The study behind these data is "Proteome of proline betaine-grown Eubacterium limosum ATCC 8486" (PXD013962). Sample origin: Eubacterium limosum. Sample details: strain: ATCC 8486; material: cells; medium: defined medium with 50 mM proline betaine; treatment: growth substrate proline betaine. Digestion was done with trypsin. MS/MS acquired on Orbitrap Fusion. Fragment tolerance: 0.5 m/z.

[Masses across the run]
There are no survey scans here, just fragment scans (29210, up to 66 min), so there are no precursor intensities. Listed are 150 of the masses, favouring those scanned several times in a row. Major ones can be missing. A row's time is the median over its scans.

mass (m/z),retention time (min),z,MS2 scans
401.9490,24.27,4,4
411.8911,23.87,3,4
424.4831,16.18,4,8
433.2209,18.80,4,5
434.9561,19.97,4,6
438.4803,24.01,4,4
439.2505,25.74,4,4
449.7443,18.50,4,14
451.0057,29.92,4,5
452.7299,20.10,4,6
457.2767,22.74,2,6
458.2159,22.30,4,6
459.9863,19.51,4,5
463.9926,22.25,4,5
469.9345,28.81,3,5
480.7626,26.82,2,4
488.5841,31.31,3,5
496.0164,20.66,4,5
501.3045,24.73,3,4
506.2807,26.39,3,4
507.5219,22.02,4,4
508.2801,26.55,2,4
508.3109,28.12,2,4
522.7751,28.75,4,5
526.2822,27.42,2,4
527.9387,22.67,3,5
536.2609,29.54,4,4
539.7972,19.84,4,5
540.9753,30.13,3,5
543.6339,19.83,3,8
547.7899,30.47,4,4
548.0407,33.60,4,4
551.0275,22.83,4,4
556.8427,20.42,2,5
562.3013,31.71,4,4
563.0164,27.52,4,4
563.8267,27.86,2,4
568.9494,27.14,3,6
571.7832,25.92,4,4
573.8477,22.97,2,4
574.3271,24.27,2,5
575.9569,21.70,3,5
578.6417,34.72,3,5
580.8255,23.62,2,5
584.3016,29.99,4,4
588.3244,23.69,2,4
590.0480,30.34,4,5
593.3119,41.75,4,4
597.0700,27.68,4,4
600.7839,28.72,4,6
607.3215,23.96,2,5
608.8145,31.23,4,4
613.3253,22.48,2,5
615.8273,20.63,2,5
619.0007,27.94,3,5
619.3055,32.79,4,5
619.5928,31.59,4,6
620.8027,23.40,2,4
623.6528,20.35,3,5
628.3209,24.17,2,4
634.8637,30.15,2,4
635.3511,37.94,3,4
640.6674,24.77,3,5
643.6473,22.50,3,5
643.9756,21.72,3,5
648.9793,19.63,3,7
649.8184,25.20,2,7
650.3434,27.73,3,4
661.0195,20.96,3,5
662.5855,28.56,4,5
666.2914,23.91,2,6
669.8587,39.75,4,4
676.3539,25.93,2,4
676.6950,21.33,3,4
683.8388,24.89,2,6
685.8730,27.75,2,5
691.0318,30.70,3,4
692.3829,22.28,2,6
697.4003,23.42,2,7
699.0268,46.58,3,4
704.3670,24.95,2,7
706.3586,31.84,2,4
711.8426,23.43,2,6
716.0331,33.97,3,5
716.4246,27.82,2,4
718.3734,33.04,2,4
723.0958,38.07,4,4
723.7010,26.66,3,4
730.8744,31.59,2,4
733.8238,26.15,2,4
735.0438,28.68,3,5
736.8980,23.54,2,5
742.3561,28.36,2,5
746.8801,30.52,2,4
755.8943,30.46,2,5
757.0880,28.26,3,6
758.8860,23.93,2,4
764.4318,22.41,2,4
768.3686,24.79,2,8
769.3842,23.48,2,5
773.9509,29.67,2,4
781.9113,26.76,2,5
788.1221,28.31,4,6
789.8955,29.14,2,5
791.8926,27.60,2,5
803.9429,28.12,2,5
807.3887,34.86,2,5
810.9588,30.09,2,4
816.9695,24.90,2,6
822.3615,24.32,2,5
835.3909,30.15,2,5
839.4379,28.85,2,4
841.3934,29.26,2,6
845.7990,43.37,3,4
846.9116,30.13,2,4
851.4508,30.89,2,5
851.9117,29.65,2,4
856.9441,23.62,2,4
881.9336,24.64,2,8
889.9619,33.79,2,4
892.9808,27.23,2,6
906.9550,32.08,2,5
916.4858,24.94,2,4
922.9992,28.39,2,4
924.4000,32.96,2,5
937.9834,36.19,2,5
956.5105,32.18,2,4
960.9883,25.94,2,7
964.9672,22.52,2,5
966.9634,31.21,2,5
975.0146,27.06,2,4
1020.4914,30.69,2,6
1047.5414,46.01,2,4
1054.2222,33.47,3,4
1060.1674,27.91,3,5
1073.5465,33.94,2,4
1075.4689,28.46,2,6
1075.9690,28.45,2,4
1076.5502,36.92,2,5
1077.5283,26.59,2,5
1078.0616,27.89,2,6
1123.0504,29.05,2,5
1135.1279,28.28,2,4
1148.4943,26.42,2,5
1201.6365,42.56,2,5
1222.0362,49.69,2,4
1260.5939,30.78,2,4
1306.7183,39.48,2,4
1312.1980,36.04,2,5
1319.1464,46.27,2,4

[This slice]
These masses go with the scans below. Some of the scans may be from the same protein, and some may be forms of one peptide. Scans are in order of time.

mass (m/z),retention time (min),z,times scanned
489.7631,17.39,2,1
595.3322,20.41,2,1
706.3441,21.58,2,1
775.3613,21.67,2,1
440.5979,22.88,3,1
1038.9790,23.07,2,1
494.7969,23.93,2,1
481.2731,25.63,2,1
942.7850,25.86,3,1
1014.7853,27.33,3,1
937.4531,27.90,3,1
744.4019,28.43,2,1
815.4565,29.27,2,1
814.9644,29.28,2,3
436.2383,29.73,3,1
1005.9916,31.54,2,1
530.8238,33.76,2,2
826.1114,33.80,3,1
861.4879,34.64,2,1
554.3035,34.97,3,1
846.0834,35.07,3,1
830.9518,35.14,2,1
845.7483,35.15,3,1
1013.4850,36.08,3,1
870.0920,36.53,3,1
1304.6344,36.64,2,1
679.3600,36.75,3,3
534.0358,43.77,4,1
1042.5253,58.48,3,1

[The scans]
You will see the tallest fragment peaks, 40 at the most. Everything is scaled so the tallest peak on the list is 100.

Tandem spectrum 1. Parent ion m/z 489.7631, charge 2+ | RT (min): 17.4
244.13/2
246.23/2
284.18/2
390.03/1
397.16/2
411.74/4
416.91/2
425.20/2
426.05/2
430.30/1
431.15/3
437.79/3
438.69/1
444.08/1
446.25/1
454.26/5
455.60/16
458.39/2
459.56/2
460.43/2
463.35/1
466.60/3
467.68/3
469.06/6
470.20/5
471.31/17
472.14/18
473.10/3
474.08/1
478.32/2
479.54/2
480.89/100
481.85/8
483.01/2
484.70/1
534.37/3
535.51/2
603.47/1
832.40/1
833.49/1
Peak identities:
y2 +HK 284.18
y3 +I 397.16
y4 +H 534.37
precursor-H2O++ 480.89
First choice: EAMIHIHK (0.99)

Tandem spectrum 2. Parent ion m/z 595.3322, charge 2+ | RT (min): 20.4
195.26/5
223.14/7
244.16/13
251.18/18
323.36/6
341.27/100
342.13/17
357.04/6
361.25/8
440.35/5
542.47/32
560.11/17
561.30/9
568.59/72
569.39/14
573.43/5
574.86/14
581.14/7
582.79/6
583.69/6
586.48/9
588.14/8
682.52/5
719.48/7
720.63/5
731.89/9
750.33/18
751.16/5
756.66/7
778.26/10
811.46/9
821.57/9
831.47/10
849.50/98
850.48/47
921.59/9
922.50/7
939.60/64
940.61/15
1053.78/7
Peak identities:
y2 +PK 244.16
y3 +P 341.27
y4 +V 440.35
y6 +EL 682.52
y7 +E 811.46
y8 +Q 939.60
b2 +HI 251.18
b6 750.33
b7 +V 849.50
y3-H2O 323.36
y8-H2O 921.59
b3-H2O 361.25
b7-H2O 831.47
a2 223.14
precursor-H2O++ 586.48
b6 isotope 751.16
b7 isotope 850.48
y8 isotope 940.61
First choice: HIQEELVPPK (0.99)

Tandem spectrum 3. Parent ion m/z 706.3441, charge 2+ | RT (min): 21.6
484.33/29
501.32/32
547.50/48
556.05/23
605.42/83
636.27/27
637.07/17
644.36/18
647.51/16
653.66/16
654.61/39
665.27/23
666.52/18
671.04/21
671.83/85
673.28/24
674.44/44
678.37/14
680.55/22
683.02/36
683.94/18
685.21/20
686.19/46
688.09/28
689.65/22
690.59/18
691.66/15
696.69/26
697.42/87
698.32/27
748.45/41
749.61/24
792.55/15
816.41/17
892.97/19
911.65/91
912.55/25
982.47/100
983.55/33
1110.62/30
Peak identities:
y4 484.33
y5 +Y 647.51
y6 +T 748.45
y7 +Y 911.65
y8 +A 982.47
y9 +Q 1110.62
y9++ 556.05
y10++ +V 605.42
b5 501.32
precursor-H2O++ 697.42
y6 isotope 749.61
y7 isotope 912.55
y8 isotope 983.55
First choice: SDVQAYTYVTHK (0.99)

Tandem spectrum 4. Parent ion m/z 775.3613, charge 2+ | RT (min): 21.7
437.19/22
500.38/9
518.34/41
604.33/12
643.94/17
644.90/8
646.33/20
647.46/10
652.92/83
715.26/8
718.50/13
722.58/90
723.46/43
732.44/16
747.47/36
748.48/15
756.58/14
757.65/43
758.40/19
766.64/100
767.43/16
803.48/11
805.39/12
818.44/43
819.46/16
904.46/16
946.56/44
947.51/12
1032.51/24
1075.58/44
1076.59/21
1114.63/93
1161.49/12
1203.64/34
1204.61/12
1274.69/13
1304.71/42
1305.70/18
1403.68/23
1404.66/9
Peak identities:
y4 518.34
y5 +Q 646.33
y6 +T 747.47
y7 +A 818.44
y8 +Q 946.56
y9 +E 1075.58
y10 +Q 1203.64
y11 +T 1304.71
y11++ 652.92
y12++ +M 718.50
b5 604.33
b6 +Q 732.44
b7 +A 803.48
b8 +T 904.46
b9 +Q 1032.51
b10 +E 1161.49
b11 +L 1274.69
b12 +E 1403.68
y4-H2O 500.38
y11-H2O++ 643.94
b6-NH3 715.26
precursor-H2O++ 766.64
y5 isotope 647.46
y6 isotope 748.48
y7 isotope 819.46
y8 isotope 947.51
y9 isotope 1076.59
y10 isotope 1204.61
y11 isotope 1305.70
b12 isotope 1404.66
First choice: NMTQEQATQELEK (0.99)

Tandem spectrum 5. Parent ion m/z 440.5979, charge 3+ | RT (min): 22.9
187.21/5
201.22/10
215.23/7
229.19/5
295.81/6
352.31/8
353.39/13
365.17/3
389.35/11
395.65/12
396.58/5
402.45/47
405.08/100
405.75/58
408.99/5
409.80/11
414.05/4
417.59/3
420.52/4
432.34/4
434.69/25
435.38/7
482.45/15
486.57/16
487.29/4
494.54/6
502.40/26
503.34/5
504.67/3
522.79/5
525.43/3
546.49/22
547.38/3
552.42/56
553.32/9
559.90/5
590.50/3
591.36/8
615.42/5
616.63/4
Peak identities:
y3 +LTR 389.35
y4 +L 502.40
y5 +I 615.42
y8++ +PHN 482.45
y9++ +K 546.49
y10+++ +I 402.45
b2 +DI 229.19
b5 +KPH 591.36
b6++ +N 353.39
b7++ +I 409.80
a2 201.22
precursor-H2O+++ 434.69
y4 isotope 503.34
First choice: DIKPHNILLTR (0.99)

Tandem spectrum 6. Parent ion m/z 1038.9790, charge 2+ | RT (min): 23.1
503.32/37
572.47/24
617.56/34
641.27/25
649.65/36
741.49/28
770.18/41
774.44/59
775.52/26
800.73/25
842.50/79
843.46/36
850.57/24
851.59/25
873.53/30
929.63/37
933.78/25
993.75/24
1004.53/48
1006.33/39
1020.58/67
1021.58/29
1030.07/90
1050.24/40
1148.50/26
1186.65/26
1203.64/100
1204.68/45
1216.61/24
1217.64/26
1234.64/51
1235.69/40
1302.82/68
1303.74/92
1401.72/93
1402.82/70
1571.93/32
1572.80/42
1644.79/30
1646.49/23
Peak identities: no ion series assigned
First choice: unassigned

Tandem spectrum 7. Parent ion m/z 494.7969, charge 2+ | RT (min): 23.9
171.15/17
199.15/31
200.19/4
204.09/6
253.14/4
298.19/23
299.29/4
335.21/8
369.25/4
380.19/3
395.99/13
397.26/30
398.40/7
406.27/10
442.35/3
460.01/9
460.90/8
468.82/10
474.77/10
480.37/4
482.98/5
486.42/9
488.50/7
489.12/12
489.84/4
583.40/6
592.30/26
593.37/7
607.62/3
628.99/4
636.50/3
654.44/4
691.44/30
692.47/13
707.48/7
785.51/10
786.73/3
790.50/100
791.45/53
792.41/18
Peak identities:
y2 +GK 204.09
y3 +M 335.21
y4 +A 406.27
y6 +VS 592.30
y7 +V 691.44
y8 +V 790.50
y8++ 395.99
b2 +VV 199.15
b3 +V 298.19
b4 +V 397.26
b6 +VS 583.40
b7 +A 654.44
b8 +M 785.51
b7-H2O 636.50
a2 171.15
a4 369.25
b4 isotope 398.40
y6 isotope 593.37
y7 isotope 692.47
y8 isotope 791.45
First choice: VVVVVSAMGK (0.99)

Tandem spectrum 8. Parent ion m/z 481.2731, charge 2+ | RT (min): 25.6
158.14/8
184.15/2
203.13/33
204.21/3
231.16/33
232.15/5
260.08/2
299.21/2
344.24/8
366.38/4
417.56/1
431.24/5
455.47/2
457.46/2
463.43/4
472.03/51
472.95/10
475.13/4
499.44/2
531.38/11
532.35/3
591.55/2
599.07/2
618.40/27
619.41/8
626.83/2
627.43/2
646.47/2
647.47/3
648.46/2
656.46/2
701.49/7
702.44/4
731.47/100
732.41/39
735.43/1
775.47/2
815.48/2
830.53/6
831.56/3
Peak identities: no ion series assigned
First choice: unassigned

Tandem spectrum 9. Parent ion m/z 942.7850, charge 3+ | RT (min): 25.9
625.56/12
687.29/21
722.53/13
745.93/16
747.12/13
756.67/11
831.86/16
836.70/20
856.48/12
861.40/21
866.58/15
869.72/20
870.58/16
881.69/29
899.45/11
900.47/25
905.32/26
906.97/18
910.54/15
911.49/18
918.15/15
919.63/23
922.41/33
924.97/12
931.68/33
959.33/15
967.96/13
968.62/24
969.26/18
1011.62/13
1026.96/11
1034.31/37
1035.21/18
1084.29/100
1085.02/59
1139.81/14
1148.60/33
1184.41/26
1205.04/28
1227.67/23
Peak identities:
y6 687.29
y13++ 745.93
y17++ 967.96
y19++ +TM 1084.29
y21++ +TV 1184.41
y24+++ +TSS 881.69
First choice: AITSSTVTMTNQTM(ox)GSVHYISPEQAR (0.55); or something unlisted (0.45)

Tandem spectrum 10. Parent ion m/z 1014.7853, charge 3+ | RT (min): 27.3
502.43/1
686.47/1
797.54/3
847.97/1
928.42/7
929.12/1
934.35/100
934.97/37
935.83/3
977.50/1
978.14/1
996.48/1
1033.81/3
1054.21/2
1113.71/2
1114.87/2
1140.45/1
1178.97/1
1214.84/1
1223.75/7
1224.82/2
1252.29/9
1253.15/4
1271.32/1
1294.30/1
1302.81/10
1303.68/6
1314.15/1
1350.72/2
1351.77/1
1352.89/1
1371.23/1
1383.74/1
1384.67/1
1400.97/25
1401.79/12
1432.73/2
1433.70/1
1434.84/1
Peak identities:
y21++ 1223.75
y22++ +G 1252.29
y23++ +T 1302.81
y25++ +PV 1400.97
y25+++ 934.35
b17++ 934.97
First choice: IEPVTGPIESGYHEDDEEEDDLAQAQR (0.90)

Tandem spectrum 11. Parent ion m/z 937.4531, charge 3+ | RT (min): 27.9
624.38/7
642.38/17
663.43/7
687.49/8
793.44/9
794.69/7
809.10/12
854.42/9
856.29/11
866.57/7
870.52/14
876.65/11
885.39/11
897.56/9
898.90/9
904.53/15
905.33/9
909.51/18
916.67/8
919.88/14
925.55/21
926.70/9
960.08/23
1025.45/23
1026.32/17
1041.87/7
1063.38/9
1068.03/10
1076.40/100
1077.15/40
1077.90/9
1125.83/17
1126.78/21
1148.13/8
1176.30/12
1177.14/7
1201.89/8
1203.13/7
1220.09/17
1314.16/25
Peak identities:
y6 687.49
y16++ 909.51
y17++ +T 960.08
y18++ +M 1025.45
y19++ +T 1076.40
y20++ +V 1125.83
y21++ +T 1176.30
b17++ 856.29
b7-H2O 642.38
First choice: AITSSTVTMTNQTMGSVHYISPEQAR (0.90)

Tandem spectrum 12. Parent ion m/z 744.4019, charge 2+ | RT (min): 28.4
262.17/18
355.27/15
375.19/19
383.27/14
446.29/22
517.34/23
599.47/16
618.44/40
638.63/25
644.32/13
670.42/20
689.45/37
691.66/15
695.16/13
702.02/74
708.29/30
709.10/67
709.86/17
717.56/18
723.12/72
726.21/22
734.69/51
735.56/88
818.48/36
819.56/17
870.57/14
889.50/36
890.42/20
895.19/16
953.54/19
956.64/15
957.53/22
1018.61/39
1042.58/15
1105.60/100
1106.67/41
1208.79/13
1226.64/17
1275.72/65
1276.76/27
Peak identities:
y2 +DK 262.17
y3 +I 375.19
y4 +A 446.29
y5 +A 517.34
y6 +T 618.44
y7 +A 689.45
y8 +E 818.48
y9 +A 889.50
y10 +E 1018.61
y11 +S 1105.60
y13 +GL 1275.72
y13++ 638.63
y14++ +I 695.16
b4 383.27
b6 +SE 599.47
b7 +A 670.42
b9 +EA 870.57
b11 +TA 1042.58
b13 +AI 1226.64
b10-H2O 953.54
b13-H2O 1208.79
a4 355.27
precursor-H2O++ 735.56
y8 isotope 819.56
y9 isotope 890.42
y11 isotope 1106.67
y13 isotope 1276.76
First choice: VIGLSEAEATAAIDK (0.99)

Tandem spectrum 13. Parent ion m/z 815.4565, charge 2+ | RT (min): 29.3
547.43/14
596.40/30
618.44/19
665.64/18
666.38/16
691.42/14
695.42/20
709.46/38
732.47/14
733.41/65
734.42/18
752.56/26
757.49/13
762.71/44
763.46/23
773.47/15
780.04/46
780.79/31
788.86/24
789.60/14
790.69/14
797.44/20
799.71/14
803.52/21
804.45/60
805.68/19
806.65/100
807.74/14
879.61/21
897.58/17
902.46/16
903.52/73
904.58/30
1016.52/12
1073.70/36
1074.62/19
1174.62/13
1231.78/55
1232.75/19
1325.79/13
Peak identities:
y5 547.43
y6 +A 618.44
y7 +N(deam) 733.41
y8 +A 804.45
y9 +V 903.52
y10 +I 1016.52
y11 +G 1073.70
y12 +T 1174.62
y13 +G 1231.78
b10 897.58
b14 1325.79
b7-H2O 596.40
b8-H2O 709.46
b10-H2O 879.61
precursor-H2O++ 806.65
y7 isotope 734.42
y9 isotope 904.58
y11 isotope 1074.62
y13 isotope 1232.75
First choice: LSVVGTGIVAN(deam)AEIASK (0.98)

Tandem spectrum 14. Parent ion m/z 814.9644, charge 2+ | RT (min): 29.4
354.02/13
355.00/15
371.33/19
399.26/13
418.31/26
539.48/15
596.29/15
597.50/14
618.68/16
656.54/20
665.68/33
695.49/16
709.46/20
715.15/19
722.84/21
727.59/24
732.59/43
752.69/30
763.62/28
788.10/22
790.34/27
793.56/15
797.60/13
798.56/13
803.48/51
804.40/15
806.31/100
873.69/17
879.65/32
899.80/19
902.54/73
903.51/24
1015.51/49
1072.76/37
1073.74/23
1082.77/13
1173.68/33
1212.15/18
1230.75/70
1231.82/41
Peak identities:
y4 418.31
y7 +NAE 732.59
y8 +A 803.48
y9 +V 902.54
y10 +I 1015.51
y11 +G 1072.76
y12 +T 1173.68
y13 +G 1230.75
y14++ +V 665.68
y15++ +V 715.15
b4 399.26
b8 727.59
b12 1082.77
y14-H2O++ 656.54
b6-H2O 539.48
b8-H2O 709.46
b10-H2O 879.65
a4 371.33
precursor-H2O++ 806.31
y8 isotope 804.40
y9 isotope 903.51
y11 isotope 1073.74
y13 isotope 1231.82
First choice: LSVVGTGIVANAEIASK (0.99)

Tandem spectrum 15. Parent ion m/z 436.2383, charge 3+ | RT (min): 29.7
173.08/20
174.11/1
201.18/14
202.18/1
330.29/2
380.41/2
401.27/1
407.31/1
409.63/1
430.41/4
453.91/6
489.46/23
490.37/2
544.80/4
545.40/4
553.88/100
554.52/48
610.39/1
Peak identities:
y7++ 453.91
y8++ +A 489.46
y9++ +E 553.88
b2 +SL 201.18
b3 +E 330.29
y9-H2O++ 544.80
a2 173.08
precursor-H2O+++ 430.41
First choice: SLEAFLEDVKR (0.99)

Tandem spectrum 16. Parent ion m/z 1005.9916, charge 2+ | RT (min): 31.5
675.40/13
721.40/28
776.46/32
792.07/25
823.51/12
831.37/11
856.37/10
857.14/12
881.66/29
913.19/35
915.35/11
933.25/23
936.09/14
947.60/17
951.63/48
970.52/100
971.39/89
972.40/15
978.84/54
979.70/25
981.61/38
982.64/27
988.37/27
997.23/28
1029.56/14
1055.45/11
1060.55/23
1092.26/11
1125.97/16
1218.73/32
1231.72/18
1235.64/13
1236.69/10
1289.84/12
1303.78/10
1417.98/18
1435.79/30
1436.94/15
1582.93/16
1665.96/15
Peak identities:
y6 675.40
y7 +T 776.46
y10 +GNI 1060.55
y12 +GT 1218.73
y14 +GC(cam) 1435.79
y15 +F 1582.93
y15++ 792.07
y17++ +LE 913.19
b9 951.63
b12 +GNI 1235.64
b16 1665.96
precursor-H2O++ 997.23
b12 isotope 1236.69
y14 isotope 1436.94
First choice: SVLEFGC(cam)GTGNITSELAQK (0.99)

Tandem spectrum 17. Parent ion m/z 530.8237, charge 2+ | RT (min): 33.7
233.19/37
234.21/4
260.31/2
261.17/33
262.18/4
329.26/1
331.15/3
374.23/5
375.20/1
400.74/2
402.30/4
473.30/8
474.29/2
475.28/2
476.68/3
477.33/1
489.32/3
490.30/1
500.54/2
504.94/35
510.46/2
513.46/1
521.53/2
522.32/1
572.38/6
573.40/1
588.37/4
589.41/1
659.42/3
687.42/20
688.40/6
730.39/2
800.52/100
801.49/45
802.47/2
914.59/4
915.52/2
Peak identities:
y2 +LK 260.31
y3 +A 331.15
y4 +A 402.30
y5 +A 473.30
y6 +V 572.38
y7 +D 687.42
y8 +I 800.52
b2 +FI 261.17
b3 +I 374.23
b4 +D 489.32
b5 +V 588.37
b6 +A 659.42
b7 +A 730.39
b9 +AL 914.59
a2 233.19
b3 isotope 375.20
y5 isotope 474.29
b4 isotope 490.30
y6 isotope 573.40
b5 isotope 589.41
y7 isotope 688.40
b9 isotope 915.52
First choice: FIIDVAAALK (0.99)

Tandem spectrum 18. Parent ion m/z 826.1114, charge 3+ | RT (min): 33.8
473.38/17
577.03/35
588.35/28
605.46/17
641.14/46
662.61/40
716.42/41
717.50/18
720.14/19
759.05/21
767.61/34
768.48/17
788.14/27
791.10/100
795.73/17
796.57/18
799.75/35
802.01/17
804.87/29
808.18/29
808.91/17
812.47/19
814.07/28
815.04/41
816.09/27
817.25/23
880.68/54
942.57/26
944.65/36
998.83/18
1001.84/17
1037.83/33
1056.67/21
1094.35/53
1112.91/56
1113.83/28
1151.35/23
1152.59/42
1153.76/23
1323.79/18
Peak identities:
y4 473.38
y5 +D 588.35
y6 +Q 716.42
y8 +II 942.57
y10 +PL 1152.59
y10++ 577.03
b10++ 605.46
b11 +N 1323.79
b11++ 662.61
b13++ +PL 767.61
b15++ +II 880.68
b16++ +Q 944.65
b18++ +DA 1037.83
b19++ +I 1094.35
y7-NH3 812.47
b14-H2O++ 815.04
b20++ or y20-H2O++ 1151.35
y6 isotope 717.50
y10 isotope 1153.76
First choice: RPVQTYVMAYNPLIIQDAINR isolated at M+1 (0.99)

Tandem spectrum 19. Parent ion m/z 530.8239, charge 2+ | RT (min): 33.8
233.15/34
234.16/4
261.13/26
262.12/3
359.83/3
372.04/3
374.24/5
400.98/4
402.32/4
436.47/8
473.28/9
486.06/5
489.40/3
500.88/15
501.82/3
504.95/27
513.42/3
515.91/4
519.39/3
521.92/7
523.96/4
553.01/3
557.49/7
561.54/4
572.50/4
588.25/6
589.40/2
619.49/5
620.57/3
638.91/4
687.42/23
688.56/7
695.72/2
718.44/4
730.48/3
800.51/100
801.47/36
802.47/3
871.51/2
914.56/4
The same precursor as scan 17 and at about the same time. Shared peaks include scan 17's b5, b7, b9, y4, y5, y6, y7 and y8.
Peak identities:
y4 402.32
y5 +A 473.28
y6 +V 572.50
y7 +D 687.42
y8 +I 800.51
b2 +FI 261.13
b3 +I 374.24
b4 +D 489.40
b5 +V 588.25
b7 +AA 730.48
b9 +AL 914.56
a2 233.15
precursor-H2O++ 521.92
b5 isotope 589.40
y7 isotope 688.56
First choice: FIIDVAAALK (0.99)

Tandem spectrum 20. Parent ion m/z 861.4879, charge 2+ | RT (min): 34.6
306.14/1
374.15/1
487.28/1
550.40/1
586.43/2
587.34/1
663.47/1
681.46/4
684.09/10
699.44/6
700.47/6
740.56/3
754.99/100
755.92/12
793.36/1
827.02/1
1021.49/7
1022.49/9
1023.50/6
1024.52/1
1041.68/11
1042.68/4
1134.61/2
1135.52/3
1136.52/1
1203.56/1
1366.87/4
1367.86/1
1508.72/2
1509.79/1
Peak identities:
y10 1041.68
y13 +PDI 1366.87
y13++ 684.09
y14++ +L 740.56
b6 681.46
b5-H2O 550.40
b6-H2O 663.47
y10 isotope 1042.68
y13 isotope 1367.86
First choice: EILPDIPASVNDIVVK (0.60); or something unlisted (0.40)

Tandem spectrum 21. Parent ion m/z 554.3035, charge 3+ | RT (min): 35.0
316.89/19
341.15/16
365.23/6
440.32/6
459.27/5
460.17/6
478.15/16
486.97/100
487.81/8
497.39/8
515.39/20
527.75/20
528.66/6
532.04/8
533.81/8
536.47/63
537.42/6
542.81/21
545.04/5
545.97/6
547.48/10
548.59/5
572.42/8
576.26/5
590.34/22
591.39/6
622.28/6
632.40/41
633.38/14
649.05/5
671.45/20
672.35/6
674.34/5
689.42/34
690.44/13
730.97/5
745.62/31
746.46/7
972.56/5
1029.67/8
Peak identities:
y3 +AFK 365.23
y6 +PGI 632.40
y6++ 316.89
y9 +PDQ 972.56
y9++ 486.97
y10++ +V 536.47
y12++ +FE 674.34
y13++ +I 730.97
b5 590.34
b6 +V 689.42
b9 +PDQ 1029.67
b9++ 515.39
b12++ +PGI 649.05
b5-H2O 572.42
b6-H2O 671.45
y10-NH3++ or y10-H2O++ 527.75
b5 isotope 591.39
y6 isotope 633.38
b6-H2O isotope 672.35
b6 isotope 690.44
First choice: ISIFEVPDQPGIAFK (0.99)

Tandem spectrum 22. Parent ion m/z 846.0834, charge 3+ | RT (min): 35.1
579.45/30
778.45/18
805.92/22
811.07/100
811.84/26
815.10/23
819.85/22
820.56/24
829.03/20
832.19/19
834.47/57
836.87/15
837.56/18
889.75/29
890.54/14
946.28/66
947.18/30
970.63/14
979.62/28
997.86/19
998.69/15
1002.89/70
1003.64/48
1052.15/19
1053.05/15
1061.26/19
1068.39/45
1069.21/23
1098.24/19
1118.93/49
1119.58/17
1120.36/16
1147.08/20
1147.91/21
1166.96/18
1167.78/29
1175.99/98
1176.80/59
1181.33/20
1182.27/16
Peak identities:
y4 579.45
y6 +QL 820.56
y14++ 832.19
y15++ +D 889.75
y16++ +I 946.28
y17++ +I 1002.89
y18++ +M 1068.39
y19++ +T 1118.93
y20++ +N 1175.99
b15++ 815.10
b21++ 1181.33
b15-H2O++ 805.92
First choice: NANTMIIDEGDHFGLSQLYQLR isolated at M+1 (0.85); or NAN(deam)TMIIDEGDHFGLSQLYQLR (0.10)
Deamidation and a 13C precursor both add about 1 Da.

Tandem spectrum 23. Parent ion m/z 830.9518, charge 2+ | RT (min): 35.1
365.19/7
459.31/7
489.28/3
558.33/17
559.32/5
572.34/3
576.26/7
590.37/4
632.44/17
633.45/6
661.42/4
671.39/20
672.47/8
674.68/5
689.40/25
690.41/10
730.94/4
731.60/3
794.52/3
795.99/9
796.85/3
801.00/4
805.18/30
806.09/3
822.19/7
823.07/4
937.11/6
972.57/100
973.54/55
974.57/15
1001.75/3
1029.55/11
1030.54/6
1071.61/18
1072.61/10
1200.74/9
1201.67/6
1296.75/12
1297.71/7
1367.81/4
The same neutral mass as scan 21, at another charge and at about the same time. Shared peaks include that scan's b5, b6, b9, y3, y6, y9 and y13++.
Peak identities:
y3 +AFK 365.19
y6 +PGI 632.44
y9 +PDQ 972.57
y10 +V 1071.61
y11 +E 1200.74
y13++ +IF 730.94
b5 590.37
b6 +V 689.40
b9 +PDQ 1029.55
b12 +PGI 1296.75
b13 +A 1367.81
b5-H2O 572.34
b6-H2O 671.39
a6 661.42
precursor-H2O++ 822.19
y6 isotope 633.45
b6-H2O isotope 672.47
b6 isotope 690.41
y9 isotope 973.54
b9 isotope 1030.54
y10 isotope 1072.61
y11 isotope 1201.67
b12 isotope 1297.71
First choice: ISIFEVPDQPGIAFK (0.99)

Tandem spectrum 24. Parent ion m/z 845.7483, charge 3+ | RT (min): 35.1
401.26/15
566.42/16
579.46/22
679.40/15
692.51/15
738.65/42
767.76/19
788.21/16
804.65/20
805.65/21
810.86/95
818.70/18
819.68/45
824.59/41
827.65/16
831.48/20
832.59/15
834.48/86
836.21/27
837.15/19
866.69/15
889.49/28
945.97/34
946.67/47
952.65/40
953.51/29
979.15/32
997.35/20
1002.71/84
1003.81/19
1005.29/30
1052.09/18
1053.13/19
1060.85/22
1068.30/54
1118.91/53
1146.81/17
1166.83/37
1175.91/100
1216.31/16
Peak identities:
y4 579.46
y5 +L 692.51
y12++ 738.65
y13++ +G 767.76
y16++ +IDE 945.97
y17++ +I 1002.71
y18++ +M 1068.30
y19++ +T 1118.91
y20++ +N 1175.91
b4 401.26
b18++ 979.15
b19++ +Y 1060.85
y15++ or y7-H2O 889.49
First choice: NANTMIIDEGDHFGLSQLYQLR (0.99)

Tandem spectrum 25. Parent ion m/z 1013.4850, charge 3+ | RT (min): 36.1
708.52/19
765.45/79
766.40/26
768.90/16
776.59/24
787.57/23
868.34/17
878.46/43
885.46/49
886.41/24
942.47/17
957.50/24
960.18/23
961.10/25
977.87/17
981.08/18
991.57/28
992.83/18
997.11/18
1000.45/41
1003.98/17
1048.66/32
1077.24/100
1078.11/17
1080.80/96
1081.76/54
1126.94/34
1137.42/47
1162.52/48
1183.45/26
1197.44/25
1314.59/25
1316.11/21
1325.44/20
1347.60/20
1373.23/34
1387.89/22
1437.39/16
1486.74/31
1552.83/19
Peak identities:
y6 708.52
y7 +G 765.45
y8 +I 878.46
y9 +I 991.57
y14++ 776.59
y20++ 1048.66
y21++ +G 1077.24
y22++ +V 1126.94
y23++ +A 1162.52
y24++ +A 1197.44
y27++ +DAN 1347.60
b9 885.46
b10 +G 942.47
b16 1486.74
b17++ +S 787.57
b20++ +DET 960.18
b22++ +QI 1080.80
b23++ +I 1137.42
b27++ 1316.11
b29-H2O++ 1437.39
y7 isotope 766.40
b9 isotope 886.41
First choice: IMVDANAAVGDN(deam)GSAVSDETQIIGDEGLFK isolated at M+1 (0.85); or something unlisted (0.15)

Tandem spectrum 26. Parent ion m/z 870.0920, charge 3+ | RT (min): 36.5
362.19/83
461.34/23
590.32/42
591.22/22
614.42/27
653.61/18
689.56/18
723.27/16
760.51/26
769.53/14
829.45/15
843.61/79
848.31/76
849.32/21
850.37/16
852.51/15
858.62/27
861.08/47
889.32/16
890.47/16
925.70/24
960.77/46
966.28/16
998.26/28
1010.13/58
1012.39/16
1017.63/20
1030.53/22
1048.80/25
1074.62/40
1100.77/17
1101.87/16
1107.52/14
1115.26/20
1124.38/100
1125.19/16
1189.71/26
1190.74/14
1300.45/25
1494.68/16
Peak identities:
y3 +SQK 362.19
y4 +V 461.34
y5 +E 590.32
y6 +V 689.56
y7 +A 760.51
y8 +E 889.32
y9 +Q 1017.63
y13++ 723.27
y18++ 998.26
b6 614.42
b8 +SF 848.31
b10 +TV 1048.80
b18++ 960.77
b19++ +V 1010.13
b20++ +E 1074.62
b21++ +V 1124.38
b10-H2O 1030.53
b21-H2O++ 1115.26
y5 isotope 591.22
b8 isotope 849.32
First choice: TAVNDISFTVDADELQEAVEVSQK (0.90)

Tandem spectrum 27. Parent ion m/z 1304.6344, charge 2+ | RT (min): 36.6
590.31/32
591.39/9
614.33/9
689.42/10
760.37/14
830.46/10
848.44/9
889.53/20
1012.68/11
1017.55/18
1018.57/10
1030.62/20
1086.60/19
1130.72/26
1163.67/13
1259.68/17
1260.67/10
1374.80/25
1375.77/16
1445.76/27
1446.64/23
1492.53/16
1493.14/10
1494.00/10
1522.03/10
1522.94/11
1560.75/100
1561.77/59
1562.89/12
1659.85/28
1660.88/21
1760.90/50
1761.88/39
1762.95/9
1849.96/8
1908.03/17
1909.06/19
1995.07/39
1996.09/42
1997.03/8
Same neutral mass as scan 26, at another charge and at about the same time. Recurring here: that scan's b6, b8, y5, y6, y7, y8 and y9.
Peak identities:
y5 590.31
y6 +V 689.42
y7 +A 760.37
y8 +E 889.53
y9 +Q 1017.55
y10 +L 1130.72
y11 +E 1259.68
y12 +D 1374.80
y13 +A 1445.76
y14 +D 1560.75
y15 +V 1659.85
y16 +T 1760.90
y17 +F 1908.03
y18 +S 1995.07
b6 614.33
b8 +SF 848.44
b11 +TVD 1163.67
b8-H2O 830.46
b10-H2O 1030.62
y5 isotope 591.39
y9 isotope 1018.57
y11 isotope 1260.67
y12 isotope 1375.77
y13 isotope 1446.64
y14 isotope 1561.77
y15 isotope 1660.88
y16 isotope 1761.88
y17 isotope 1909.06
y18 isotope 1996.09
First choice: TAVNDISFTVDADELQEAVEVSQK (0.99)

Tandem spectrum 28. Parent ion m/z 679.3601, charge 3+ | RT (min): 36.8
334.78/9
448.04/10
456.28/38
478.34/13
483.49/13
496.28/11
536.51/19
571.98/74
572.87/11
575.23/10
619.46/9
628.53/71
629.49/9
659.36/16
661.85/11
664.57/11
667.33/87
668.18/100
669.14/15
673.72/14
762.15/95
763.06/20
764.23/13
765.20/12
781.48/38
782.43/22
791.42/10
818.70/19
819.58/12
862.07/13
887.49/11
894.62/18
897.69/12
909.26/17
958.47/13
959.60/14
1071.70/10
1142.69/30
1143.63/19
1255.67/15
Peak identities:
y4 456.28
y6 +PN 667.33
y7 +N 781.48
y8 +I 894.62
y8++ 448.04
y9++ +A 483.49
y11++ +AL 575.23
b6 659.36
b8 +DL 887.49
b9 +A 958.47
b10 +L 1071.70
b10++ 536.51
b11 +A 1142.69
b11++ 571.98
b12 +I 1255.67
b12++ 628.53
b12-H2O++ 619.46
precursor-H2O+++ 673.72
y7 isotope 782.43
b11 isotope 1143.63
First choice: TTDELVDLALAINPNPPSR (0.90)

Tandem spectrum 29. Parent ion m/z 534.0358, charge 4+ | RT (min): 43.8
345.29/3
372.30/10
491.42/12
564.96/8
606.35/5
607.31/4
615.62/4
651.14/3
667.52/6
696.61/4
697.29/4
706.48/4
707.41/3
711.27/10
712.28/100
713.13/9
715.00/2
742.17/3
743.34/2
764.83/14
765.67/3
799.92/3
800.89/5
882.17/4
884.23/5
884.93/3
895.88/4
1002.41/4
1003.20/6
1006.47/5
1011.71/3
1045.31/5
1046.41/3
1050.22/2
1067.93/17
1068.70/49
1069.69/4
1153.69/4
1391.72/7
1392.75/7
Peak identities: no ion series assigned
First choice: no confident match

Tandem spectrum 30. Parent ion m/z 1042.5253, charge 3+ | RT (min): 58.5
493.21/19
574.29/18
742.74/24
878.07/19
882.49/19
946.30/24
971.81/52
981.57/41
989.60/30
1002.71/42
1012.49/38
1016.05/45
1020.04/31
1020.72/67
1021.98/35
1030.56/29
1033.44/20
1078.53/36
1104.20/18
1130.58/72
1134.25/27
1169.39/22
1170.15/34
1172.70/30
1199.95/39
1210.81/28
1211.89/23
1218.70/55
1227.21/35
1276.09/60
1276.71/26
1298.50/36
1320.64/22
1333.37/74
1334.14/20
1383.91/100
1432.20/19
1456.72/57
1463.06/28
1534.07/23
Peak identities: no ion series assigned
First choice: unknown

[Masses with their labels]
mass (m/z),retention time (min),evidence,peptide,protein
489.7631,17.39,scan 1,EAMIHIHK,Aspartokinase (A0ABT5UUG3)
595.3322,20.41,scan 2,HIQEELVPPK,non-specific serine/threonine protein kinase (A0AAC9W348)
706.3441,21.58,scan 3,SDVQAYTYVTHK,mfd
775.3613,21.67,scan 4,NMTQEQATQELEK,non-specific serine/threonine protein kinase (A0AAC9W348)
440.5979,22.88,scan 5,DIKPHNILLTR,non-specific serine/threonine protein kinase (A0AAC9W348)
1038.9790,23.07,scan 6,unknown,-
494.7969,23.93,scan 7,VVVVVSAMGK,Aspartokinase (A0ABT5UUG3)
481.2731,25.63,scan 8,unknown,-
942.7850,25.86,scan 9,AITSSTVTMTNQTM(ox)GSVHYISPEQAR (uncertain),"non-specific serine/threonine protein kinase (A0AAC9W348), if the peptide is right"
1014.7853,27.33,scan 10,IEPVTGPIESGYHEDDEEEDDLAQAQR,non-specific serine/threonine protein kinase (A0AAC9W348)
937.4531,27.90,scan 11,AITSSTVTMTNQTMGSVHYISPEQAR,non-specific serine/threonine protein kinase (A0AAC9W348)
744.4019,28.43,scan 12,VIGLSEAEATAAIDK,non-specific serine/threonine protein kinase (A0AAC9W348)
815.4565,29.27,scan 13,LSVVGTGIVAN(deam)AEIASK,Aspartokinase (A0ABT5UUG3)
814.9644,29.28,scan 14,LSVVGTGIVANAEIASK,Aspartokinase (A0ABT5UUG3)
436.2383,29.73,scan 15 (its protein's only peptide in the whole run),SLEAFLEDVKR,DUF6485 family protein (A0ABT5UMD6) (rests on one peptide)
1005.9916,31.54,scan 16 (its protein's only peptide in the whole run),SVLEFGC(cam)GTGNITSELAQK,SAM-dependent methyltransferase (A0AAC9W3I3) (rests on one peptide)
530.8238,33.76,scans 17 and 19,FIIDVAAALK,non-specific serine/threonine protein kinase (A0AAC9W348)
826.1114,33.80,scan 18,RPVQTYVMAYNPLIIQDAINR isolated at M+1,mfd
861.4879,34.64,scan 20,EILPDIPASVNDIVVK (uncertain),"non-specific serine/threonine protein kinase (A0AAC9W348), if the peptide is right"
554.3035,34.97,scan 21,ISIFEVPDQPGIAFK,Aspartokinase (A0ABT5UUG3)
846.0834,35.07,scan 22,NANTMIIDEGDHFGLSQLYQLR isolated at M+1,mfd
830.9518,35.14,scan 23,ISIFEVPDQPGIAFK,Aspartokinase (A0ABT5UUG3)
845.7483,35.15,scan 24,NANTMIIDEGDHFGLSQLYQLR,mfd
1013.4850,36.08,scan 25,IMVDANAAVGDN(deam)GSAVSDETQIIGDEGLFK isolated at M+1,non-specific serine/threonine protein kinase (A0AAC9W348)
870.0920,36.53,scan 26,TAVNDISFTVDADELQEAVEVSQK,Aspartokinase (A0ABT5UUG3)
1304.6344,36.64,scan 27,TAVNDISFTVDADELQEAVEVSQK,Aspartokinase (A0ABT5UUG3)
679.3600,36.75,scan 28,TTDELVDLALAINPNPPSR,Aspartokinase (A0ABT5UUG3)
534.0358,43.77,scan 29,unknown,-
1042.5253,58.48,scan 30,unknown,-

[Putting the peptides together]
- Scans 1, 7, 13, 14, 21, 23, 26, 27 and 28: 6 peptides of Aspartokinase (PTZ04_20275, A0ABT5UUG3). These scans cover residues 37-65, 264-278, 300-323, 342-358 and 391-398 of its 402 residues.
- Scans 2, 4, 5, 10, 11, 12, 17, 19 and 25: 8 peptides of non-specific serine/threonine protein kinase (B2M23_10050, A0AAC9W348). These scans cover residues 113-122, 133-143, 157-182, 221-230, 269-325, 365-377 and 431-445 of its 586 residues. Scans 9 and 20 may belong here too.
- Scans 3, 18, 22 and 24: 3 peptides of Transcription-repair-coupling factor (mfd, A0ABT5UUY4). These scans cover residues 781-801, 876-897 and 903-914 of its 1140 residues.